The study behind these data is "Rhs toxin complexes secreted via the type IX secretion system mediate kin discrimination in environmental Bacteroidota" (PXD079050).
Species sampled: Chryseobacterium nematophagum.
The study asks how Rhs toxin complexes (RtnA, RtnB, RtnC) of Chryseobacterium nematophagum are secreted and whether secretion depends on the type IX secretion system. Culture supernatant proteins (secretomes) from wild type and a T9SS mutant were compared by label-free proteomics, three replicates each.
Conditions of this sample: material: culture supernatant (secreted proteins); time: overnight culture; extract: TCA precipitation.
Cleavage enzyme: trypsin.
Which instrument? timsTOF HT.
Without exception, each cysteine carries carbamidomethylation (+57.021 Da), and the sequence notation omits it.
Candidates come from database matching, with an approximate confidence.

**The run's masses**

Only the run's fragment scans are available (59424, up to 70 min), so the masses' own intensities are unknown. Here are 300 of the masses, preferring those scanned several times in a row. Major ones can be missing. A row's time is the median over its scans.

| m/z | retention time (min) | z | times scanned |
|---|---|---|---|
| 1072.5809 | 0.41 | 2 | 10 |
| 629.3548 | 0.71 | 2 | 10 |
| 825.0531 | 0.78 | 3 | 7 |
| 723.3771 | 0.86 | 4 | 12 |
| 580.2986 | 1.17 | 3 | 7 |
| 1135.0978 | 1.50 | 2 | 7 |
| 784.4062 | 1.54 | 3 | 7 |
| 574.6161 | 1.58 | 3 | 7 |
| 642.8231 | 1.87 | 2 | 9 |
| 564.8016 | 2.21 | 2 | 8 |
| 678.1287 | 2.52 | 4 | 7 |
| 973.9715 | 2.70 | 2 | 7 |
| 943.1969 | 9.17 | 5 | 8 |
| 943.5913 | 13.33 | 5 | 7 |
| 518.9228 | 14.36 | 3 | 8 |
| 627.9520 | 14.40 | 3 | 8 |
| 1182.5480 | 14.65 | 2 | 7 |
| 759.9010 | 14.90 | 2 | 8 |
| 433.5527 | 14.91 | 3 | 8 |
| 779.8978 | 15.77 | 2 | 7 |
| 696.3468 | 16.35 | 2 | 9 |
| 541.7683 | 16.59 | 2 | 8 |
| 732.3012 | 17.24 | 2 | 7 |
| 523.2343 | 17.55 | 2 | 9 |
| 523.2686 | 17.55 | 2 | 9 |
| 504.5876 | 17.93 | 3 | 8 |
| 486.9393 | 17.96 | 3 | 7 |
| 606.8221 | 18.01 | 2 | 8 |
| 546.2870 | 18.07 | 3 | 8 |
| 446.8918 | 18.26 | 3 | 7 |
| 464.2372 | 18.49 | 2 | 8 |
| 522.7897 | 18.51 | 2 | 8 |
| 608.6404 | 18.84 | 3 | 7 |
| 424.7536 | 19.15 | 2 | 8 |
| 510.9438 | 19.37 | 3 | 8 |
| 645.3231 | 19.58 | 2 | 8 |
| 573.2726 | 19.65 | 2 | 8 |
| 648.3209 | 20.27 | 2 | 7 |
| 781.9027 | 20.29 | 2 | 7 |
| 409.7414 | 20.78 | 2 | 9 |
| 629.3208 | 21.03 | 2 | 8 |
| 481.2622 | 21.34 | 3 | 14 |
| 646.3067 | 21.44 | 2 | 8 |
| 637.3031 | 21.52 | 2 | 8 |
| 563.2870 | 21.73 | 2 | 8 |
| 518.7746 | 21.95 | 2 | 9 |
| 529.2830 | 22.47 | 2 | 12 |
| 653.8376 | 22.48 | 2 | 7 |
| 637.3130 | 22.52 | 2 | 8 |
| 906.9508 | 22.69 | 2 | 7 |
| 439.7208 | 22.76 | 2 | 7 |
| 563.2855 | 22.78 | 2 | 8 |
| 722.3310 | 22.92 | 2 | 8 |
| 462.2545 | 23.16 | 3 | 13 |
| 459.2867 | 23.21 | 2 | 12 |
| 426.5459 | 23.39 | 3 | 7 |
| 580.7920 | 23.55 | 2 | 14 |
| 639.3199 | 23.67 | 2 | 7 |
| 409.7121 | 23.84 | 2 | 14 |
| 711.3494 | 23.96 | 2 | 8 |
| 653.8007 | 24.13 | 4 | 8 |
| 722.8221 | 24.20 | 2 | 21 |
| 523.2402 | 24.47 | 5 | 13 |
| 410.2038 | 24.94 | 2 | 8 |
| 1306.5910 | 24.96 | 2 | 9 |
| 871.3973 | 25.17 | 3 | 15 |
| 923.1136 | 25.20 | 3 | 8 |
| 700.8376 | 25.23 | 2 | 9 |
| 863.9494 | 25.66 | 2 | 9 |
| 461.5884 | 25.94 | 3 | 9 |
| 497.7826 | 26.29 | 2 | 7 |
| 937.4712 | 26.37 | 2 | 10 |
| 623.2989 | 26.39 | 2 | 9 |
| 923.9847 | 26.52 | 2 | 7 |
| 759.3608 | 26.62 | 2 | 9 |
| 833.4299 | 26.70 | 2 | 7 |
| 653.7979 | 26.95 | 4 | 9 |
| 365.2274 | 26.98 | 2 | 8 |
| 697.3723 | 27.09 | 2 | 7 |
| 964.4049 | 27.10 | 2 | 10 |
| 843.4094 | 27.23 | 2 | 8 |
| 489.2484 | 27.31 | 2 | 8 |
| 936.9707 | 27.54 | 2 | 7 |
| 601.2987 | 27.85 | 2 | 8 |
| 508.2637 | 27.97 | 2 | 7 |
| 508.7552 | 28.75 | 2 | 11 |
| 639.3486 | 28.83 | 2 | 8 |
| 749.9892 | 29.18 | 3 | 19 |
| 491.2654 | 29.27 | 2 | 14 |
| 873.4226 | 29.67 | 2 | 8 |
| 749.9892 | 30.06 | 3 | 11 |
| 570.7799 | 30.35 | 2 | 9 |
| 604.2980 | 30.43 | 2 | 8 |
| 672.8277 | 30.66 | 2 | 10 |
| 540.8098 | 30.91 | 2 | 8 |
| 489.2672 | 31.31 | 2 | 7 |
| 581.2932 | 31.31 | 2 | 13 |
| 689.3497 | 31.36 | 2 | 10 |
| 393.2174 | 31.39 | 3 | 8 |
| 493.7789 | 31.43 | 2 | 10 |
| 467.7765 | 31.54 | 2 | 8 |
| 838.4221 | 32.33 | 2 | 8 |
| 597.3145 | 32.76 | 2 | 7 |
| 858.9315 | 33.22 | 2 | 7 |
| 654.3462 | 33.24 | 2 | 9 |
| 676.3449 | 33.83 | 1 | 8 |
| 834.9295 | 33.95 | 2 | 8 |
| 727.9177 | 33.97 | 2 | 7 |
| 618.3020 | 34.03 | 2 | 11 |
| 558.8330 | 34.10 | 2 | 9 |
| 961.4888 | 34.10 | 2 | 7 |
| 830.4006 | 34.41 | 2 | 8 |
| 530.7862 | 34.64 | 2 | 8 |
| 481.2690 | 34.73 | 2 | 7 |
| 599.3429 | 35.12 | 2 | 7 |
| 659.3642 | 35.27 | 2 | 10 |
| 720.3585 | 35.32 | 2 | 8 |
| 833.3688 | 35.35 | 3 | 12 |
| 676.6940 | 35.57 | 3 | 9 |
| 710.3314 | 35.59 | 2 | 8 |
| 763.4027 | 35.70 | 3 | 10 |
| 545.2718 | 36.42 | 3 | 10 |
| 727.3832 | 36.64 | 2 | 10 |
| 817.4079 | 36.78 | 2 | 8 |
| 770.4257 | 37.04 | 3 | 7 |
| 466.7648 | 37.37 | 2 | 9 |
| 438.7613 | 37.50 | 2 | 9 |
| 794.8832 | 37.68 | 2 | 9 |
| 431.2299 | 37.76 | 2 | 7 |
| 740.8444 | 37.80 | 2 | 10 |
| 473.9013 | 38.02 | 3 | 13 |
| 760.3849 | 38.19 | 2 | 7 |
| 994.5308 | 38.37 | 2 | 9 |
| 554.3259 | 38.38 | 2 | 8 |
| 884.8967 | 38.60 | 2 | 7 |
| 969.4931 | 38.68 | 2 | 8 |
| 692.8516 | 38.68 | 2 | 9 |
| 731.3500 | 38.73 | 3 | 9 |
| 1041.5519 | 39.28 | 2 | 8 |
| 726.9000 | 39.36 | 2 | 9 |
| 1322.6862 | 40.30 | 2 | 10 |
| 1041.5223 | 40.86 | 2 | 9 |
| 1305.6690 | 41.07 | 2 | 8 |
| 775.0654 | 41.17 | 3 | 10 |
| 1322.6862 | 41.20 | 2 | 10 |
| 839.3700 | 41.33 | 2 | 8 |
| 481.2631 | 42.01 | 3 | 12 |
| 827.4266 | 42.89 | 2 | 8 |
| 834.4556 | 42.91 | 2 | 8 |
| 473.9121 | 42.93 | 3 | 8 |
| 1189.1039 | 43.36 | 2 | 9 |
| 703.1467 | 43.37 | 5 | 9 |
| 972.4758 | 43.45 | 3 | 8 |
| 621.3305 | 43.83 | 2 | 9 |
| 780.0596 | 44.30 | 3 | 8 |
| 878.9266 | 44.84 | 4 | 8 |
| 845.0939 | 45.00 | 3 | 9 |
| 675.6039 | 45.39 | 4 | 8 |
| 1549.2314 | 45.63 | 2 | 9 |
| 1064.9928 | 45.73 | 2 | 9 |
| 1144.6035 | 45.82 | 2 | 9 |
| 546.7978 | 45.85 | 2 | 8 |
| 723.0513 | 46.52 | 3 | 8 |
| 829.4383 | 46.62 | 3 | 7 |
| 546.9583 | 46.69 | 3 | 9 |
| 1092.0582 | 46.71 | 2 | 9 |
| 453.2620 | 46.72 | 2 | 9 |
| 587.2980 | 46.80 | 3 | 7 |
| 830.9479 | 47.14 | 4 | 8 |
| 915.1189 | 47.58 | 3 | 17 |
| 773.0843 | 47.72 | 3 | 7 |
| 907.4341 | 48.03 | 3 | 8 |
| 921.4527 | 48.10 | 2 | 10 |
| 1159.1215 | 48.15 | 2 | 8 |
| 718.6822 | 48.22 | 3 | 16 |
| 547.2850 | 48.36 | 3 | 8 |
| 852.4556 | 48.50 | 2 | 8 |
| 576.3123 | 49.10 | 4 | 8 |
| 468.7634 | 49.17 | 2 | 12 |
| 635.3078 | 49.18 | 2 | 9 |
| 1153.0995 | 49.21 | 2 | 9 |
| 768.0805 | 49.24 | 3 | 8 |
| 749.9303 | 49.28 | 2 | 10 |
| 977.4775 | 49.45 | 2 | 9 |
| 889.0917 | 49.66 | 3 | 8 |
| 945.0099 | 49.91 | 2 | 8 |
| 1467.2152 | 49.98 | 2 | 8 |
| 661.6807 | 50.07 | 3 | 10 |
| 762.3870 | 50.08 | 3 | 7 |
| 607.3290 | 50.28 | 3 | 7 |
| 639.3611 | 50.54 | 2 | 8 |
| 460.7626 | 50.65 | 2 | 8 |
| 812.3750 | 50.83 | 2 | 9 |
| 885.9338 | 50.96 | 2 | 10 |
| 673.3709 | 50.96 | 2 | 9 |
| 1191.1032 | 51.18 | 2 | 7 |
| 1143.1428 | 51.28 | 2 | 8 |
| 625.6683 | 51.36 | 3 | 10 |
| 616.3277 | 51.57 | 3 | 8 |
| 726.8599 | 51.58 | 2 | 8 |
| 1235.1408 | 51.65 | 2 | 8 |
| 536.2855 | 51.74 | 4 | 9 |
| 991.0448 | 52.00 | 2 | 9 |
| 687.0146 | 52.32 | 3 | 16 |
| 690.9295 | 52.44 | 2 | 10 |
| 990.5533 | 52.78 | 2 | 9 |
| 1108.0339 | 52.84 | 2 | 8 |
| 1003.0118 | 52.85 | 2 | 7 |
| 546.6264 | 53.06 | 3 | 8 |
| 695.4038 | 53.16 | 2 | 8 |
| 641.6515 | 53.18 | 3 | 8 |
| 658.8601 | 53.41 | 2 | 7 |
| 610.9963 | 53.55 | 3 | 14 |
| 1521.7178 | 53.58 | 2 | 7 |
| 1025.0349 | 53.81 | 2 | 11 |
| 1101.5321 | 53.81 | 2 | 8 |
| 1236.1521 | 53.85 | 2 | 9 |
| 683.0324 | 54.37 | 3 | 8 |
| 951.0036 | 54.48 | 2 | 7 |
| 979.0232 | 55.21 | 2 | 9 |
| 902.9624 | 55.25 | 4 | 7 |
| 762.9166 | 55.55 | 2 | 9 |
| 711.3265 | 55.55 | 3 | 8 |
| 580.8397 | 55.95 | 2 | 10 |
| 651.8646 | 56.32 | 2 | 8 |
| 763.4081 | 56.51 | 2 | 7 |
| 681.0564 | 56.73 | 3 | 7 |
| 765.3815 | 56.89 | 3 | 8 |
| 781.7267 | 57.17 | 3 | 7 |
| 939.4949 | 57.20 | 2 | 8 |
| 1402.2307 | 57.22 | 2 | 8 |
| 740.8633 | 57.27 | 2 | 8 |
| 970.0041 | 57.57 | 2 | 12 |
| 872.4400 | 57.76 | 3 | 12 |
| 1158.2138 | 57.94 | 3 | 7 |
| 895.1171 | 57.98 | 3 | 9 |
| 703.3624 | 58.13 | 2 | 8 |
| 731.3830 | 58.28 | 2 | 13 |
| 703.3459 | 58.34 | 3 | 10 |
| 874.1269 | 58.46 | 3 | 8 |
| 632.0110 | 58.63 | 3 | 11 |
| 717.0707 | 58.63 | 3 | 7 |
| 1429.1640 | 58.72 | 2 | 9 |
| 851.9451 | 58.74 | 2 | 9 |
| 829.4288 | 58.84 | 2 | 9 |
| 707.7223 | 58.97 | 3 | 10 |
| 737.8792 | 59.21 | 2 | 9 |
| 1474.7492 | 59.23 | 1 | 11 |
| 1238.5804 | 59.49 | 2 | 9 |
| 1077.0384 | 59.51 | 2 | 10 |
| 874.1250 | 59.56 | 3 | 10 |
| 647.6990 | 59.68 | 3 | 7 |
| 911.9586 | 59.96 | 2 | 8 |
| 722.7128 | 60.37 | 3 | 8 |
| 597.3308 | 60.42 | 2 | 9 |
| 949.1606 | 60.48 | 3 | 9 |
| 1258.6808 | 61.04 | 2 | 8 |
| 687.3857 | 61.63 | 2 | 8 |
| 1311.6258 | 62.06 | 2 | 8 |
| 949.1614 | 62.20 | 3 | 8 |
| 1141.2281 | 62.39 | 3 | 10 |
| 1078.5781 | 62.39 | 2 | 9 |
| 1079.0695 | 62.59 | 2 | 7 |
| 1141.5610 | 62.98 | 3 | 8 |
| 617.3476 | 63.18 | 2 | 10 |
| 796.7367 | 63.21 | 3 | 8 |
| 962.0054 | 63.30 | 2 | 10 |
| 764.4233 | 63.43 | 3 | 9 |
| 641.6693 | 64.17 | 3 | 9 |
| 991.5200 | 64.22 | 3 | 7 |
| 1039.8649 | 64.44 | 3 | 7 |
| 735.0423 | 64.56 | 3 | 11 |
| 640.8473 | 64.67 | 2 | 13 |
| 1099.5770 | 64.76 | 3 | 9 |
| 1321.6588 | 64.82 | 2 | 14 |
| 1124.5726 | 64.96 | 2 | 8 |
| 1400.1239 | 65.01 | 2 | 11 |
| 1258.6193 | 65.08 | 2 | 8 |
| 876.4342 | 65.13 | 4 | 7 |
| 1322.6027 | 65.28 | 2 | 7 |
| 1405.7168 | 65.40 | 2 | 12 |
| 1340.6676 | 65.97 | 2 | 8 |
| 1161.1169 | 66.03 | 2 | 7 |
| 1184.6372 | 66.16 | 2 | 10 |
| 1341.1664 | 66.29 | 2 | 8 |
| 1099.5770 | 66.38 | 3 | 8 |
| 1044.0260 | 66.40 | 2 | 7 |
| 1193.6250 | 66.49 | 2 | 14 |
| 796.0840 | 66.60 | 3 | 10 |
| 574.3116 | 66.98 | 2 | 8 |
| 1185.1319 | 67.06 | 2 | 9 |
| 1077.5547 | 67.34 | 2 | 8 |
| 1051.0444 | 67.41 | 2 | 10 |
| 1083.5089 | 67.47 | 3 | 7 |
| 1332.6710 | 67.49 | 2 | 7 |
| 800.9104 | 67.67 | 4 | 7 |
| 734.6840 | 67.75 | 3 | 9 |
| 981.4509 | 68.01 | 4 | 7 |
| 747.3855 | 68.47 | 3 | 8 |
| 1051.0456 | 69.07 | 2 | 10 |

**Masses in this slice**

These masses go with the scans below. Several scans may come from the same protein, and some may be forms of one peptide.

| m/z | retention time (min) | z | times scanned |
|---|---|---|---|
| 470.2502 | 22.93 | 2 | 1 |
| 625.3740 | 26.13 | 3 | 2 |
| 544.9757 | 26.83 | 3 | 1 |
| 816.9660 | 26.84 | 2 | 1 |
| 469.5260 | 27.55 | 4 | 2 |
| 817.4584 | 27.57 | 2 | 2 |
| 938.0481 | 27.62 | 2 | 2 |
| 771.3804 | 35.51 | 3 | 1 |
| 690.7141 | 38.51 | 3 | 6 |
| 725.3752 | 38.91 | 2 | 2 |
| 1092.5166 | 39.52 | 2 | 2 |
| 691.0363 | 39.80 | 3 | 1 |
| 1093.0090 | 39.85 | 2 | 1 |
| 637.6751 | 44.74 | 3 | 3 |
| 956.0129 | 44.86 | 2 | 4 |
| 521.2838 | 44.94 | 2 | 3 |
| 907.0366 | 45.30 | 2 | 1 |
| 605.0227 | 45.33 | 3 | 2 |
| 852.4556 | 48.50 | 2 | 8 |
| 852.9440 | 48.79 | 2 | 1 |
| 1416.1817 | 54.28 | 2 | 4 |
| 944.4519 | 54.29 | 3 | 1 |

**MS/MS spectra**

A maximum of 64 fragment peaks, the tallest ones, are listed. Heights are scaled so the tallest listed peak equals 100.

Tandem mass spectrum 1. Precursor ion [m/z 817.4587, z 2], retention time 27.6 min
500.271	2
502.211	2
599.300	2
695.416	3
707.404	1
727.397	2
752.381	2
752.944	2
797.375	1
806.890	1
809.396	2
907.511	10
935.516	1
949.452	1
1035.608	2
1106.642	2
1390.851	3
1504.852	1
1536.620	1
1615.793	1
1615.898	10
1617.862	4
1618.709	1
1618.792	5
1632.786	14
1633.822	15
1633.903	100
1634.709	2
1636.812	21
Annotated peaks: y8 907.511, y9 1035.608, y10 1106.642, y13(2+) 695.416, y14 1504.852, y14(2+) 752.944, b6 599.300, b7 727.397, parent 1633.903
Match: EN[Deamidated]GLLAKPTHGNIIR (highly likely)

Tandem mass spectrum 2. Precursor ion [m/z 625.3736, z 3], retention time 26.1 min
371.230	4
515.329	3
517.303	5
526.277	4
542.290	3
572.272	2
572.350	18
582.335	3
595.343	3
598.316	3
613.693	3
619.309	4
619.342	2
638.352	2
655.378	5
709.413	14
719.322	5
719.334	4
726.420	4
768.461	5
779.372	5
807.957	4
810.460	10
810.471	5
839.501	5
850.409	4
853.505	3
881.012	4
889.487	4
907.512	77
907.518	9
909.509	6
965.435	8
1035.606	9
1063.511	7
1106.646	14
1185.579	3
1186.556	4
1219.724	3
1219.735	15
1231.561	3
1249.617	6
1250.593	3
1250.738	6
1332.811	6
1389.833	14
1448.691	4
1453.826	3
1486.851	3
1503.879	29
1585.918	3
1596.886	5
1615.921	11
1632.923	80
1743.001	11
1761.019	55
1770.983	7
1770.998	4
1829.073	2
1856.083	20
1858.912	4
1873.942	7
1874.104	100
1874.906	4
Relative to scan 1, this peptide measures about 240.20 Da heavier. Recurring here: that scan's y8, y9 and y10. Shifted by that mass: that scan's b6 to 839.501 (b8 here).
Annotated peaks: y4 515.329, y5 572.350, y6 709.413, y7 810.460, y8 907.512, y9 1035.606, y10 1106.646, y11 1219.724, y12 1332.811, y13 1389.833, y14 1503.879, y15 1632.923, y16 1761.019, y16(2+) 881.012, b3 371.230, b5 542.290, b6 655.378, b7 768.461, b8 839.501, y14-17 1486.851, y15-18(2+) 807.957, y16-18 1743.001, b6-17 638.352, parent 1874.104
Match: LKENGLLAKPTHGNIIR (almost certain)

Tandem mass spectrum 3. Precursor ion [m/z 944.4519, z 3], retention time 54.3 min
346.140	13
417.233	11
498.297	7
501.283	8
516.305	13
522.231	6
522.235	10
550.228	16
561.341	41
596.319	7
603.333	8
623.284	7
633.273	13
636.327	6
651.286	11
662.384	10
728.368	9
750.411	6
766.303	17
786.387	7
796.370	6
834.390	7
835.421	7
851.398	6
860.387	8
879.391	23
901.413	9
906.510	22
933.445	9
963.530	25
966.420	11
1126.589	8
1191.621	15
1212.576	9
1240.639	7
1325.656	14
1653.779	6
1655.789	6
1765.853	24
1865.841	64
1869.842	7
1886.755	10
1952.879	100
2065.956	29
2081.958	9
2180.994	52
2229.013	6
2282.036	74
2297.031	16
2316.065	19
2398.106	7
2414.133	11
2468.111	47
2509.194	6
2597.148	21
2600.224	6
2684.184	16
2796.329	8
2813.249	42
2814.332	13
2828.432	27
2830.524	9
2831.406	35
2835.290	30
Annotated peaks: y5 561.341, y6 662.384, y8 906.510, y9 963.530, y10 1126.589, y11 1240.639, y16 1765.853, y19 2081.958, y20 2229.013, y21 2316.065, b4 417.233, b5 516.305, b6 603.333, b7 750.411, y22-17 2398.106, b5-18 498.297
Match: TTTIVSFSNDPDANQNYGPFTPGFIK (highly likely)
Probable second peptide in the scan: FSEWTDISPDSDMEPLFDAVCNKK/3 at m/z 944.43, with b4 550.228, b6 766.303, b7 879.391, b8 966.420, y10 1191.621, y16 1865.841, y17 1952.879, y18 2065.956, y19 2180.994, y20 2282.036, y21 2468.111, y22 2597.148, y23 2684.184

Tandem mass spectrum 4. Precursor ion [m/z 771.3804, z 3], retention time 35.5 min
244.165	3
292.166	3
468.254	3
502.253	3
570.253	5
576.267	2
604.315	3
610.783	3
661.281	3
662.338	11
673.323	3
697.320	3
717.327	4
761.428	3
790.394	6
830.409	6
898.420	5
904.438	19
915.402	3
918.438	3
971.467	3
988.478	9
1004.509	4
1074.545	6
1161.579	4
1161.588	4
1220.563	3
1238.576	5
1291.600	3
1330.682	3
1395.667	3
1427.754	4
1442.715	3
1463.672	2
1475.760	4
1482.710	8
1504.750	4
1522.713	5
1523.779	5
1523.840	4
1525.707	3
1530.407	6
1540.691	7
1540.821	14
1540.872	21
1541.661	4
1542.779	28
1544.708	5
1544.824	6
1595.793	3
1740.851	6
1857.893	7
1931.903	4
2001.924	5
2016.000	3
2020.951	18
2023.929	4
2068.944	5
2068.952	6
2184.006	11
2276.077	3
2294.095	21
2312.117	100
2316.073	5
Annotated peaks: y2 244.165, y4 468.254, y6 662.338, y7 790.394, y8 904.438, y9(2+) 502.253, y10 1074.545, y11 1161.579, y13 1395.667, y14 1482.710, y15 1595.793, y17 1857.893, y18 2020.951, y19 2184.006, b2 292.166, b4 570.253, b5 717.327, b6 830.409, b8 988.478, b9(2+) 576.267, b10 1238.576, b13 1522.713, b17 1931.903, b18 2068.952, b10-18 1220.563, b10-18(2+) 610.783, b11-18 1291.600, parent 2312.117
Match: KYYDFLSAYSAVNQGHSHPK (almost certain)

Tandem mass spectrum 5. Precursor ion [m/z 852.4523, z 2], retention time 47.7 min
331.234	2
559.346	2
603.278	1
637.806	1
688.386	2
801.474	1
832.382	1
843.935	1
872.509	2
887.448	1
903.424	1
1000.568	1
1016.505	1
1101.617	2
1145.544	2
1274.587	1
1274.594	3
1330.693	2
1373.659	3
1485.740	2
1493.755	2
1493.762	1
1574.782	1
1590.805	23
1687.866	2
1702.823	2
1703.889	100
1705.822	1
Annotated peaks: y3 331.234, y5 559.346, y6 688.386, y7 801.474, y8 872.509, y9 1000.568, y10 1101.617, y12 1330.693, y13 1493.755, y14 1590.805, b5 603.278, b7 832.382, b8 903.424, b9 1016.505, b10 1145.544, b11 1274.587, b12 1373.659, parent-17(2+) 843.935, parent 1703.889
Match: IPYNDTQALEEVLAK (almost certain)

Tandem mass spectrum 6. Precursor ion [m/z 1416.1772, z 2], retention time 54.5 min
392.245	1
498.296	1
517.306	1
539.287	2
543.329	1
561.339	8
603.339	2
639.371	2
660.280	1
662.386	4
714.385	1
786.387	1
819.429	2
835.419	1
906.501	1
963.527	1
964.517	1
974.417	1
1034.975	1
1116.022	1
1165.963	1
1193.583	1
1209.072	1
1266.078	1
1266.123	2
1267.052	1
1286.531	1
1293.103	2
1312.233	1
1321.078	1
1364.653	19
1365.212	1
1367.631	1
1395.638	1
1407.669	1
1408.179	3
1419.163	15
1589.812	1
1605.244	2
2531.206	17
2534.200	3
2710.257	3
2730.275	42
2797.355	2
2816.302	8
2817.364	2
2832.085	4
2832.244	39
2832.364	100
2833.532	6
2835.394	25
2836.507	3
Same neutral mass as scan 3, at another charge and at about the same time. The peaks in common include scan 3's b6, y5, y6, y8 and y9.
Annotated peaks: y5 561.339, y6 662.386, y8 906.501, y9 963.527, y25 2730.275, b6 603.339, b5-18 498.296, b8-18 819.429, parent-17(2+) 1407.669, parent-17(2+) M+1 1408.179
Match: TTTIVSFSNDPDANQNYGPFTPGFIK (about even)

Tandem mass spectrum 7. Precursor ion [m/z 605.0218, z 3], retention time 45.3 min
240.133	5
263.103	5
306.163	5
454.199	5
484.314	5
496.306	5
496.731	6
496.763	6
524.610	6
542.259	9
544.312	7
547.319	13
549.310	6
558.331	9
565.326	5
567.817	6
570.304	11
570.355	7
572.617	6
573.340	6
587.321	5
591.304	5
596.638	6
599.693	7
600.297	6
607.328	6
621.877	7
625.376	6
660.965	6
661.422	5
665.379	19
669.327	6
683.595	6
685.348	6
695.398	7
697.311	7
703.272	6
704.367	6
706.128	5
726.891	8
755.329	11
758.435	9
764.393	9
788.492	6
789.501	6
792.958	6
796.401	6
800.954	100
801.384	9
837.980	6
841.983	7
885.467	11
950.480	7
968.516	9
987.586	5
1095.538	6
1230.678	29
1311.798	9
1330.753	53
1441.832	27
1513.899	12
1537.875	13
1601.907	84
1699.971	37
Annotated peaks: y5 547.319, y7 788.492, y9 987.586, y10(2+) 558.331, y11 1230.678, y12(2+) 665.379, y15(2+) 800.954, y16 1699.971, b5 484.314, y11-17(2+) 607.328, y16-17(2+) 841.983, y7 M+1 789.501
Match: IVSALVDQAQKLALTSR (almost certain)

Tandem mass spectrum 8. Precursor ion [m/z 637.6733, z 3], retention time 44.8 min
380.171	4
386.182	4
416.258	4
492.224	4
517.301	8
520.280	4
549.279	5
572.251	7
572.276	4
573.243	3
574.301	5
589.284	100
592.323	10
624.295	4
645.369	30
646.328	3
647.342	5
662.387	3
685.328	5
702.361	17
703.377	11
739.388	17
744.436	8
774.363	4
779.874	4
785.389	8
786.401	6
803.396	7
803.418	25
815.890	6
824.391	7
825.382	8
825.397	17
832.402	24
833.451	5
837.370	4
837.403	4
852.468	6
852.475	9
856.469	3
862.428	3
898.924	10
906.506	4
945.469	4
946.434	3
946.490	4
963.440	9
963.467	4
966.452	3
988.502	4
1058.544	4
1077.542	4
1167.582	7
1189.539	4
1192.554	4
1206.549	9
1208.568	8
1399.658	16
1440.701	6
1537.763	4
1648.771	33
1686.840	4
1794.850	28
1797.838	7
Annotated peaks: y4 416.258, y5 517.301, y6 645.369, y7 744.436, y9 988.502, b3 380.171, b5 592.323, b6 739.388, b7 852.475, b10 1167.582, y8-17 856.469, b5-18 574.301
Match: QHNVLFIADEVQTGIAR (almost certain)
Probable second peptide in the scan: LFTFHADICTLPDTEK/3 at m/z 636.64, with y5 589.284, y7 803.418, b7 832.402, y8 963.440, y12 1399.658

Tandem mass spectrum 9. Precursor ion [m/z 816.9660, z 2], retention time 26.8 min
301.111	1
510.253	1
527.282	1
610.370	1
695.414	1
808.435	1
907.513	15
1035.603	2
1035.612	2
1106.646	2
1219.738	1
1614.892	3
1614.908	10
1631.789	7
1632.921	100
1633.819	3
Compared with scan 1, the neutral mass is about 0.99 Da lighter. The peaks in common include scan 1's y8, y9, y10 and y13(2+).
Annotated peaks: y8 907.513, y9 1035.603, y10 1106.646, y11 1219.738, y11(2+) 610.370, y13(2+) 695.414, b3 301.111, b5 527.282, b5-17 510.253, parent-17(2+) 808.435, parent 1632.921
Match: ENGLLAKPTHGNIIR (highly likely)

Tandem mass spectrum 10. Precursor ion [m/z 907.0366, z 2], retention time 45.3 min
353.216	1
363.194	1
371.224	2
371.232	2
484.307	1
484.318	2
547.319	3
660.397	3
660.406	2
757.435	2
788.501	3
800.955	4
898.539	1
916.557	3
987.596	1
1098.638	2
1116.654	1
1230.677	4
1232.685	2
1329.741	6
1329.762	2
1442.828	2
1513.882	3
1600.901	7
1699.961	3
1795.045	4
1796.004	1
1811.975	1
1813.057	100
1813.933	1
Same neutral mass as scan 7, at another charge and at about the same time. Recurring here: scan 7's b5, y5, y7, y9, y11, y15(2+) and y16.
Annotated peaks: y3 363.194, y5 547.319, y6 660.406, y7 788.501, y8 916.557, y9 987.596, y11 1230.677, y12 1329.741, y13 1442.828, y14 1513.882, y14(2+) 757.435, y15 1600.901, y15(2+) 800.955, y16 1699.961, b4 371.232, b5 484.318, y8-18 898.539, y10-17 1098.638, b4-18 353.216, b13-18(2+) 660.397, parent 1813.057
Match: IVSALVDQAQKLALTSR (almost certain)

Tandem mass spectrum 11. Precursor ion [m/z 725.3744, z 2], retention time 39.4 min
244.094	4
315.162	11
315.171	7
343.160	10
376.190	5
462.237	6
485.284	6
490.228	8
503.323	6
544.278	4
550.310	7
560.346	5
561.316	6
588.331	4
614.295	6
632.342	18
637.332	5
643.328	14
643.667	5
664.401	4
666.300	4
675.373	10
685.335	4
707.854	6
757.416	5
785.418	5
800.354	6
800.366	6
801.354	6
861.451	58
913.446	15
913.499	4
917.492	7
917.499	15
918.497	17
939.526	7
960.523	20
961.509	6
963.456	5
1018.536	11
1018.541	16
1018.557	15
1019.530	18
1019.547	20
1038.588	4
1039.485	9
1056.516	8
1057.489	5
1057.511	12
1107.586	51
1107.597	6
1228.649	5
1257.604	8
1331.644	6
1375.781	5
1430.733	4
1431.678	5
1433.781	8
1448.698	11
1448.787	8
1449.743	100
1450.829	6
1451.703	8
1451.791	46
Annotated peaks: y5 560.346, y6 675.373, y7 861.451, y8 960.523, y9 1107.586, y11(2+) 632.342, b3 244.094, b4 343.160, b5 490.228, a5 462.237, parent 1449.743
Match: GEGVFVWDVEGKK (almost certain)

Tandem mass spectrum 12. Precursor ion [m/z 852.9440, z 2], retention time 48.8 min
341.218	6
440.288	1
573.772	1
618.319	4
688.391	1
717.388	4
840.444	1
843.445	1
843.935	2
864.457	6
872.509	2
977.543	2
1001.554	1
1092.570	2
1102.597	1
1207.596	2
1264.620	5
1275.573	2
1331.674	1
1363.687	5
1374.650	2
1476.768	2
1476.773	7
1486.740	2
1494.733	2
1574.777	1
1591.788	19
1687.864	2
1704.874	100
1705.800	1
Relative to scan 5, this peptide measures about 0.98 Da heavier. Shared peaks include scan 5's y6 and y8. Moved by the same mass: that scan's b11 to 1275.573, b12 to 1374.650, y9 to 1001.554, y10 to 1102.597, y12 to 1331.674.
Annotated peaks: y6 688.391, y8 872.509, y9 1001.554, y10 1102.597, y12 1331.674, y13 1494.733, y14 1591.788, b11 1275.573, b12 1374.650, y14-17 1574.777, parent-18(2+) 843.935, parent 1704.874
Match: IPYNDTQ[Deamidated]ALEEVLAK (almost certain)

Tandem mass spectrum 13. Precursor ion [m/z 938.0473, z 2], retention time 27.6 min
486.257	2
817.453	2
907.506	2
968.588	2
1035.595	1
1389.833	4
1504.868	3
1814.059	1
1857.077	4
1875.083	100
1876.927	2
Relative to scan 2, this peptide measures about 0.98 Da heavier. Recurring here: scan 2's y8, y9 and y13. Shifted by that mass: scan 2's y14 to 1504.868.
Annotated peaks: y8 907.506, y9 1035.595, y13 1389.833, y14 1504.868, y15(2+) 817.453, b4 486.257, b9 968.588, parent 1875.083
Match: LKEN[Deamidated]GLLAKPTHGNIIR (highly likely)

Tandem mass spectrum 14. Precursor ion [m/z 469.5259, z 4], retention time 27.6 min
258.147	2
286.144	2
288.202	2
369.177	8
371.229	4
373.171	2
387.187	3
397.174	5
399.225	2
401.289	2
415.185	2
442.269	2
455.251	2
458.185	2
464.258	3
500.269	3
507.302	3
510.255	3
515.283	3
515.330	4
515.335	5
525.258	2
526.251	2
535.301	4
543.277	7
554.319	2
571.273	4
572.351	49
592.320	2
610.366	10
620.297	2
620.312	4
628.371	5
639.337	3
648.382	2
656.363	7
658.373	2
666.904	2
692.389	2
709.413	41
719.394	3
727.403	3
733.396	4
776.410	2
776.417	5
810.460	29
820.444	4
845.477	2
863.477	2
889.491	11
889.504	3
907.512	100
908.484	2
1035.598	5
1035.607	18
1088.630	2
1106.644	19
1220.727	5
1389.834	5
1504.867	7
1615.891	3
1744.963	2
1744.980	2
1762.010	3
Same neutral mass as scan 13, in a different charge state and at about the same time. The peaks in common include scan 13's y8, y9, y13 and y14.
Annotated peaks: y2 288.202, y3 401.289, y4 515.330, y5 572.351, y6 709.413, y7 810.460, y8 907.512, y9 1035.607, y10 1106.644, y11(2+) 610.366, y12(2+) 666.904, y13 1389.834, y14 1504.867, y16 1762.010, b3 371.229, b5 543.277, b6 656.363, y6-17 692.389, y8-18 889.504, y10-18 1088.630, y15-18 1615.891, y16-17 1744.963, b5-17 526.251, b6-17 639.337, a5 515.283, a6 628.371, int KE 258.147, int KEN[Deamidated] 373.171, int N[Deamidated]GLL 399.225, int EN[Deamidated]GL 415.185, int KPTH 464.258, int PTHGNI 620.312
Match: LKEN[Deamidated]GLLAKPTHGNIIR (almost certain)

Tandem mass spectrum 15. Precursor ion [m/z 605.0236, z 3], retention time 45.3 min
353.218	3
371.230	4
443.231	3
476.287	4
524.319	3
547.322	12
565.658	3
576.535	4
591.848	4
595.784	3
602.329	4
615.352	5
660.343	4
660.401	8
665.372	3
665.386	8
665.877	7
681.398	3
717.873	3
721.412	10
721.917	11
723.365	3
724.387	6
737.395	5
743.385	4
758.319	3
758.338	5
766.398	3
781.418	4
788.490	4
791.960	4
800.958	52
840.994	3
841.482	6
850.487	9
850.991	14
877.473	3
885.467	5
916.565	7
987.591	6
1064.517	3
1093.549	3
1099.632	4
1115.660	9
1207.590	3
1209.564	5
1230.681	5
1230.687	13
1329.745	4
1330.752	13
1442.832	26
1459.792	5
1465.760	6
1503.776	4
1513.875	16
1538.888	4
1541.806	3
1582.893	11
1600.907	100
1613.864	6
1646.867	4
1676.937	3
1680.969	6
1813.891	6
Same precursor as scan 7 and at about the same time. The peaks in common include scan 7's y5, y7, y9, y11, y12(2+) and y15(2+).
Annotated peaks: y4 476.287, y5 547.322, y6 660.401, y7 788.490, y8 916.565, y9 987.591, y10 1115.660, y11 1230.681, y12 1329.745, y12(2+) 665.372, y13 1442.832, y13(2+) 721.917, y14 1513.875, y15 1600.907, y15(2+) 800.958, y16(2+) 850.487, b4 371.230, y15-18 1582.893, y15-18(2+) 791.960, y16-18(2+) 841.482, b4-18 353.218, y16(2+) M+1 850.991
Match: IVSALVDQAQKLALTSR (almost certain)

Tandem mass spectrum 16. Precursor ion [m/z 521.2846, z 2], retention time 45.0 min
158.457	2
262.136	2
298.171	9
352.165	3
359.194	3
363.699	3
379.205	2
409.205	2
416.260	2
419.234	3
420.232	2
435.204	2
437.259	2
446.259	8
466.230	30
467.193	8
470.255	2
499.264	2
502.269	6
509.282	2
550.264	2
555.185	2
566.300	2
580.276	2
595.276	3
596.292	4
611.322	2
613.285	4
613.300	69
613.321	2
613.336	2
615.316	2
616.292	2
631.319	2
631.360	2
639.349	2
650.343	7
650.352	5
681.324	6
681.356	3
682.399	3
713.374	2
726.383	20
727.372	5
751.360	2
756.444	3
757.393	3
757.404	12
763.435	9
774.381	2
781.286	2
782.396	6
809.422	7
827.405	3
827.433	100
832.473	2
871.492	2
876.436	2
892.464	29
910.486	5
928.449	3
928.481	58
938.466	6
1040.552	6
Annotated peaks: y3 409.205, y4 466.230, y5 613.300, y6 726.383, y6(2+) 363.699, y7 827.433, y8 928.481, y7-18 809.422, int FGF 352.165, int FGFD 467.193
Match: ITTLFGFDK (almost certain)

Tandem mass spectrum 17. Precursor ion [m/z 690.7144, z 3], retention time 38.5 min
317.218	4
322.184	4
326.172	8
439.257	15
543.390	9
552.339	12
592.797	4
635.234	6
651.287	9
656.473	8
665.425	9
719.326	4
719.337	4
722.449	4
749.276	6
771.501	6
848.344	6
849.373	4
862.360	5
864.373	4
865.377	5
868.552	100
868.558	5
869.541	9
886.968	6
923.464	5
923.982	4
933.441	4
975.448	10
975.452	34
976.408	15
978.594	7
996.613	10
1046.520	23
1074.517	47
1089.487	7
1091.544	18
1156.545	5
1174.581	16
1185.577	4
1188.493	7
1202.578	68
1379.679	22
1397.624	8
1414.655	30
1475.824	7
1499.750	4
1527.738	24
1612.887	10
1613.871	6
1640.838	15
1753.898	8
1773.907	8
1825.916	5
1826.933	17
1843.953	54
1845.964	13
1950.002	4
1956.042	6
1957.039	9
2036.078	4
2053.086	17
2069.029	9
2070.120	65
Annotated peaks: y3 317.218, y5 543.390, y6 656.473, y7 771.501, y8 868.552, y9 996.613, y13 1475.824, y14 1612.887, y15(2+) 886.968, y16 1843.953, y17 1957.039, b8 975.448, b9 1074.517, b10 1202.578, b12 1414.655, b13 1527.738, b14 1640.838, b15 1753.898, y9-18 978.594, y16-17 1826.933, b12-17 1397.624, a9 1046.520, a10 1174.581, a13 1499.750, parent 2070.120, int PDI 326.172, int PDIL 439.257, int PDILI 552.339, int PDILIL 665.425
Match: LIACHHENVQPDILILGK (almost certain)

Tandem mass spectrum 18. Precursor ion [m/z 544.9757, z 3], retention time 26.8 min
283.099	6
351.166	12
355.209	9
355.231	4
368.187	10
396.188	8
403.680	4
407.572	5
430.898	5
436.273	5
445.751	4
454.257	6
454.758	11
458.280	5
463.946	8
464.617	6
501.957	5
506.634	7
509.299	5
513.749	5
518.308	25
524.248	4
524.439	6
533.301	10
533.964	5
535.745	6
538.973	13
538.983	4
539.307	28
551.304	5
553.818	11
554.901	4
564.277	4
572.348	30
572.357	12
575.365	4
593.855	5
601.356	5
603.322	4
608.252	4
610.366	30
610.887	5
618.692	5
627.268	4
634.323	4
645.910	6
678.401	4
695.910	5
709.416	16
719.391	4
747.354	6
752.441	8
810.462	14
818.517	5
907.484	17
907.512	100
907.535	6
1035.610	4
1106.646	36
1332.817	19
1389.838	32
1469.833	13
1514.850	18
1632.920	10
The same neutral mass as scan 9, at another charge and at about the same time. Recurring here: scan 9's y8, y9, y10 and y11(2+).
Annotated peaks: y5 572.348, y6 709.416, y6(2+) 355.209, y7 810.462, y8 907.512, y8(2+) 454.257, y9 1035.610, y9(2+) 518.308, y10 1106.646, y10(2+) 553.818, y11(2+) 610.366, y12 1332.817, y13 1389.838, y14(2+) 752.441, y8-17(2+) 445.751, y9-18(2+) 509.299, y11-18(2+) 601.356, b3-18 283.099, b4-18 396.188, b9-17 907.484, parent-18(3+) 538.973, parent-17(3+) 539.307, parent 1632.920
Match: ENGLLAKPTHGNIIR (almost certain)

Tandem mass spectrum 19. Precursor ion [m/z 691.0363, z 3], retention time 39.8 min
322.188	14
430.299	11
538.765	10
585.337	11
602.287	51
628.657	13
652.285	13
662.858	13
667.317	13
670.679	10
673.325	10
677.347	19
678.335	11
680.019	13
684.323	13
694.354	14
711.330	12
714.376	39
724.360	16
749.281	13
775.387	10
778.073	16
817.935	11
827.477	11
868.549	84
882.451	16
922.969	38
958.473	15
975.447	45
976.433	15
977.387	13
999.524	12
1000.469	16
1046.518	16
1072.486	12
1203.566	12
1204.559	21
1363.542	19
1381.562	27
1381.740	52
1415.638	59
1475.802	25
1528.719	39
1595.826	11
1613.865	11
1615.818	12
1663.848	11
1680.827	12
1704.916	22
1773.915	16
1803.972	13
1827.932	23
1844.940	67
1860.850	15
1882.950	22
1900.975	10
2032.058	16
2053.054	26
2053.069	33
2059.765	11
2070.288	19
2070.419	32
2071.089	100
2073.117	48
Compared with scan 17, the neutral mass is about 0.97 Da heavier. Recurring here: scan 17's b8 and y8. Moved by the same mass: scan 17's b10 to 1203.566, b12 to 1415.638, b13 to 1528.719, y14 to 1613.865, y16 to 1844.940.
Annotated peaks: y4 430.299, y8 868.549, y14 1613.865, y15 1773.915, y16 1844.940, y16(2+) 922.969, b8 975.447, b10 1203.566, b10(2+) 602.287, b12 1415.638, b13 1528.719, y16-17 1827.932, parent 2071.089
Match: LIACHHENVQ[Deamidated]PDILILGK (about even); LIACHHEN[Deamidated]VQPDILILGK (less likely)

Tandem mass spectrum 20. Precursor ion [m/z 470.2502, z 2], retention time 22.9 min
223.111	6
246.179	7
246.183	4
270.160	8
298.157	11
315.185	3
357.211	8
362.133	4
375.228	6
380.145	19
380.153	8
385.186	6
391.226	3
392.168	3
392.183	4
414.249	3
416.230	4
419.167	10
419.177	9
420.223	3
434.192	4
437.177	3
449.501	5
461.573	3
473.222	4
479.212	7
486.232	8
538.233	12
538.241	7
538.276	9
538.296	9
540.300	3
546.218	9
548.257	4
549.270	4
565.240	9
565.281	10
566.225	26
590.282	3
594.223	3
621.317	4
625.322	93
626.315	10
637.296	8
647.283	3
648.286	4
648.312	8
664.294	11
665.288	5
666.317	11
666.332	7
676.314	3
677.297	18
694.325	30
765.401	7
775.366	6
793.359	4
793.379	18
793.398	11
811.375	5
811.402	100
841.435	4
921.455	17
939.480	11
Annotated peaks: y2 246.183, y3 375.228, y4 538.296, y5 625.322, y6 811.402, b2 315.185, b4 565.281, b5 694.325, b6 793.398, y3-18 357.211, b2-17 298.157, b3-17 385.186, b4-17 548.257, b5-18 676.314, b5-17 677.297, a5 666.332, a6 765.401, int SYE 380.145, int YEV 392.183, int WSYE 566.225
Match: KWSYEVK (almost certain)

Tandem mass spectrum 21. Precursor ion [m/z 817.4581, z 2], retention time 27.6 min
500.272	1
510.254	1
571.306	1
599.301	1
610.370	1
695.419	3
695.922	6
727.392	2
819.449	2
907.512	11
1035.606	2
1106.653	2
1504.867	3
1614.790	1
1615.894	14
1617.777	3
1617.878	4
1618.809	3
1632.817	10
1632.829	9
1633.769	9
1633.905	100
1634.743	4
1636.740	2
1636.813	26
Same precursor as scan 1 and at about the same time. Recurring here: that scan's b6, b7, y8, y9, y10, y13(2+) and y14.
Annotated peaks: y8 907.512, y9 1035.606, y10 1106.653, y11(2+) 610.370, y13(2+) 695.419, y14 1504.867, b6 599.301, b7 727.392, b5-18 510.254, a6 571.306, parent 1633.905
Match: EN[Deamidated]GLLAKPTHGNIIR (highly likely)

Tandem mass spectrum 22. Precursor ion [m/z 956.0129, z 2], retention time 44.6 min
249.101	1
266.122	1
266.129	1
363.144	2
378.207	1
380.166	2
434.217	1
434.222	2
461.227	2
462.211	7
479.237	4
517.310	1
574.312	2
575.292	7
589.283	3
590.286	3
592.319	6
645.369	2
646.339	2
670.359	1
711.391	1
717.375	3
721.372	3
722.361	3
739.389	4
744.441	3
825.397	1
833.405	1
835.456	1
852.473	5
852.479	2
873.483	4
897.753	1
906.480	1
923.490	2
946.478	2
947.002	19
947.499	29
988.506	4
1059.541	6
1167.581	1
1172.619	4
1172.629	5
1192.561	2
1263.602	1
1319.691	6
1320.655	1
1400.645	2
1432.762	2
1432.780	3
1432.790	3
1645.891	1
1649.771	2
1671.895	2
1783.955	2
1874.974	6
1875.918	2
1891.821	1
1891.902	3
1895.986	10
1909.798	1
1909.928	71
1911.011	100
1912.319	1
The same neutral mass as scan 8, at another charge and at about the same time. Shared peaks include scan 8's b5, b6, b7, b10, y5, y6, y7 and y9.
Annotated peaks: y5 517.310, y6 645.369, y7 744.441, y8 873.483, y9 988.506, y10 1059.541, y11 1172.629, y12 1319.691, y13 1432.780, y15 1645.891, b2 266.122, b3 380.166, b4 479.237, b5 592.319, b6 739.389, b7 852.473, b10 1167.581, b2-17 249.101, b3-17 363.144, b4-18 461.227, b4-17 462.211, b5-18 574.312, b5-17 575.292, b6-18 721.372, b6-17 722.361, b8-17 906.480, a6 711.391, parent-18(2+) 947.002, parent-17(2+) 947.499, parent 1911.011
Match: QHNVLFIADEVQTGIAR (almost certain)

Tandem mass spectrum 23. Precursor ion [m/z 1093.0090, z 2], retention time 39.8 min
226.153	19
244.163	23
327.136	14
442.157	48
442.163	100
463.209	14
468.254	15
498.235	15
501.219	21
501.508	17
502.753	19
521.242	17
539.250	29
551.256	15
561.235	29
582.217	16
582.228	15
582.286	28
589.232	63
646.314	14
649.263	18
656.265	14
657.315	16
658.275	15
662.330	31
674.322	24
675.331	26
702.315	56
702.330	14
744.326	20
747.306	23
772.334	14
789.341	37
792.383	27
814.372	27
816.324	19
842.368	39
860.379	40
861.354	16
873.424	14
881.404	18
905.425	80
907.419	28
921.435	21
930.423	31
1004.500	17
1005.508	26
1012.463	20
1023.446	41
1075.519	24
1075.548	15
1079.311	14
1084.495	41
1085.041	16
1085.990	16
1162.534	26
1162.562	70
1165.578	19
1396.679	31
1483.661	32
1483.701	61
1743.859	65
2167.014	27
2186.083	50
Against scan 4, this peptide measures about 127.12 Da lighter. The peaks in common include that scan's y2, y4 and y6.
Annotated peaks: y2 244.163, y4 468.254, y6 662.330, y8 905.425, y9 1004.500, y9(2+) 502.753, y10 1075.519, y11 1162.562, y13 1396.679, y14 1483.701, y16 1743.859, b2 327.136, b3 442.163, b4 589.232, b5 702.315, b6 789.341, b7 860.379, b8 1023.446, y2-18 226.153, y17-17(2+) 921.435, b7-18 842.368, a4 561.235, a5 674.322, parent-17(2+) 1084.495, int YDFL 539.250
Match: YYDFLSAYSAVNQ[Deamidated]GHSHPK (highly likely); YYDFLSAYSAVN[Deamidated]QGHSHPK (less likely)

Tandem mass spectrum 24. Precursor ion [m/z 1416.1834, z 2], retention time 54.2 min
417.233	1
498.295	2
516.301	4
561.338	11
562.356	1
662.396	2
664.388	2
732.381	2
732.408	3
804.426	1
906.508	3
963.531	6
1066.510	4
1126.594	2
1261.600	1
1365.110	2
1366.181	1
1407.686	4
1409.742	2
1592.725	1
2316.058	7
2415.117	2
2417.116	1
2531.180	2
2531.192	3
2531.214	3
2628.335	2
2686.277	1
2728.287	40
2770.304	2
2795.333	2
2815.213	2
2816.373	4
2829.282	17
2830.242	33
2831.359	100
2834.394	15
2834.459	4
Same neutral mass as scan 3, in a different charge state and at about the same time. Recurring here: scan 3's b4, b5, y5, y6, y8, y9, y10 and y21.
Annotated peaks: y5 561.338, y6 662.396, y8 906.508, y9 963.531, y10 1126.594, y21 2316.058, y22 2415.117, b4 417.233, b5 516.301, b10 1066.510, b5-18 498.295, b7-18 732.381, parent-17(2+) 1407.686, parent 2831.359
Match: TTTIVSFSNDPDANQNYGPFTPGFIK (highly likely)

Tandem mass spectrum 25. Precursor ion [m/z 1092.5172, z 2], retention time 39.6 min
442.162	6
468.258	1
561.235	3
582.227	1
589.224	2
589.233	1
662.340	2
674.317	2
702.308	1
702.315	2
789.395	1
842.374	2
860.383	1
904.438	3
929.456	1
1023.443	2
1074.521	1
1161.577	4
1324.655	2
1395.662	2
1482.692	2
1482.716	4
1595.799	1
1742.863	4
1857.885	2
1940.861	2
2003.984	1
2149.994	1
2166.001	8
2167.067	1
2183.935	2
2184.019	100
Relative to scan 23, this peptide measures about 0.98 Da lighter. Shared peaks include that scan's b3, b4, b5, b7, b8, y4 and y6. Moved by the same mass: that scan's y8 to 904.438, y11 to 1161.577, y14 to 1482.716, y16 to 1742.863.
Annotated peaks: y4 468.258, y6 662.340, y8 904.438, y11 1161.577, y12 1324.655, y14 1482.716, y15 1595.799, y16 1742.863, y17 1857.885, y17(2+) 929.456, b3 442.162, b4 589.233, b5 702.315, b7 860.383, b8 1023.443, b17 1940.861, y15-18(2+) 789.395, b7-18 842.374, a4 561.235, a5 674.317, parent 2184.019
Match: YYDFLSAYSAVNQGHSHPK (almost certain)

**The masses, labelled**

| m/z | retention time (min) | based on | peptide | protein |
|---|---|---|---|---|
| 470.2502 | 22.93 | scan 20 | KWSYEVK | rocD |
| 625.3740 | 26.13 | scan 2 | LKENGLLAKPTHGNIIR | rocD |
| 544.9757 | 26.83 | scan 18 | ENGLLAKPTHGNIIR | rocD |
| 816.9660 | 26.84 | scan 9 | ENGLLAKPTHGNIIR | rocD |
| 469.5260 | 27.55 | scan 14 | LKEN[Deamidated]GLLAKPTHGNIIR | rocD |
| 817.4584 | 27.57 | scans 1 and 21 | EN[Deamidated]GLLAKPTHGNIIR | rocD |
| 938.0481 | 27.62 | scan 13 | LKEN[Deamidated]GLLAKPTHGNIIR | rocD |
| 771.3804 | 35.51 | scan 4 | KYYDFLSAYSAVNQGHSHPK | rocD |
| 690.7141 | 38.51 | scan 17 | LIACHHENVQPDILILGK | rocD |
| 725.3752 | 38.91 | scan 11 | GEGVFVWDVEGKK | rocD |
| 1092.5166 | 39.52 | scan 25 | YYDFLSAYSAVNQGHSHPK | rocD |
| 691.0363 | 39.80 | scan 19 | LIACHHENVQ[Deamidated]PDILILGK (uncertain) | rocD, if the peptide is right |
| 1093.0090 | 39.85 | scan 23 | YYDFLSAYSAVNQ[Deamidated]GHSHPK (site uncertain) | rocD |
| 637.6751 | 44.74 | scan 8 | QHNVLFIADEVQTGIAR | rocD |
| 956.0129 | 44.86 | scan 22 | QHNVLFIADEVQTGIAR | rocD |
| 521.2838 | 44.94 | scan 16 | ITTLFGFDK | rocD |
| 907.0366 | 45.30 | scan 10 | IVSALVDQAQKLALTSR | rocD |
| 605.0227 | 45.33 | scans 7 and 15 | IVSALVDQAQKLALTSR | rocD |
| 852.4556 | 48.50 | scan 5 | IPYNDTQALEEVLAK | rocD |
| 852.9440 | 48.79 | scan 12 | IPYNDTQ[Deamidated]ALEEVLAK | rocD |
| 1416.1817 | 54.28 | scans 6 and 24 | TTTIVSFSNDPDANQNYGPFTPGFIK | rocD |
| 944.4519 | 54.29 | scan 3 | TTTIVSFSNDPDANQNYGPFTPGFIK | rocD |

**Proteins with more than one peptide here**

- Scans 1, 2, 3, 4, 5, 7, 8, 9, 10, 11, 12, 13, 14, 15, 16, 17, 18, 20, 21, 22, 23, 24 and 25: 12 peptides of ornithine aminotransferase (rocD, A0A3M7L6D7). These scans cover residues 35-83, 97-105, 125-131, 151-191, 227-243, 247-264 and 372-388 of its 415 residues. Scans 6 and 19 may belong here too.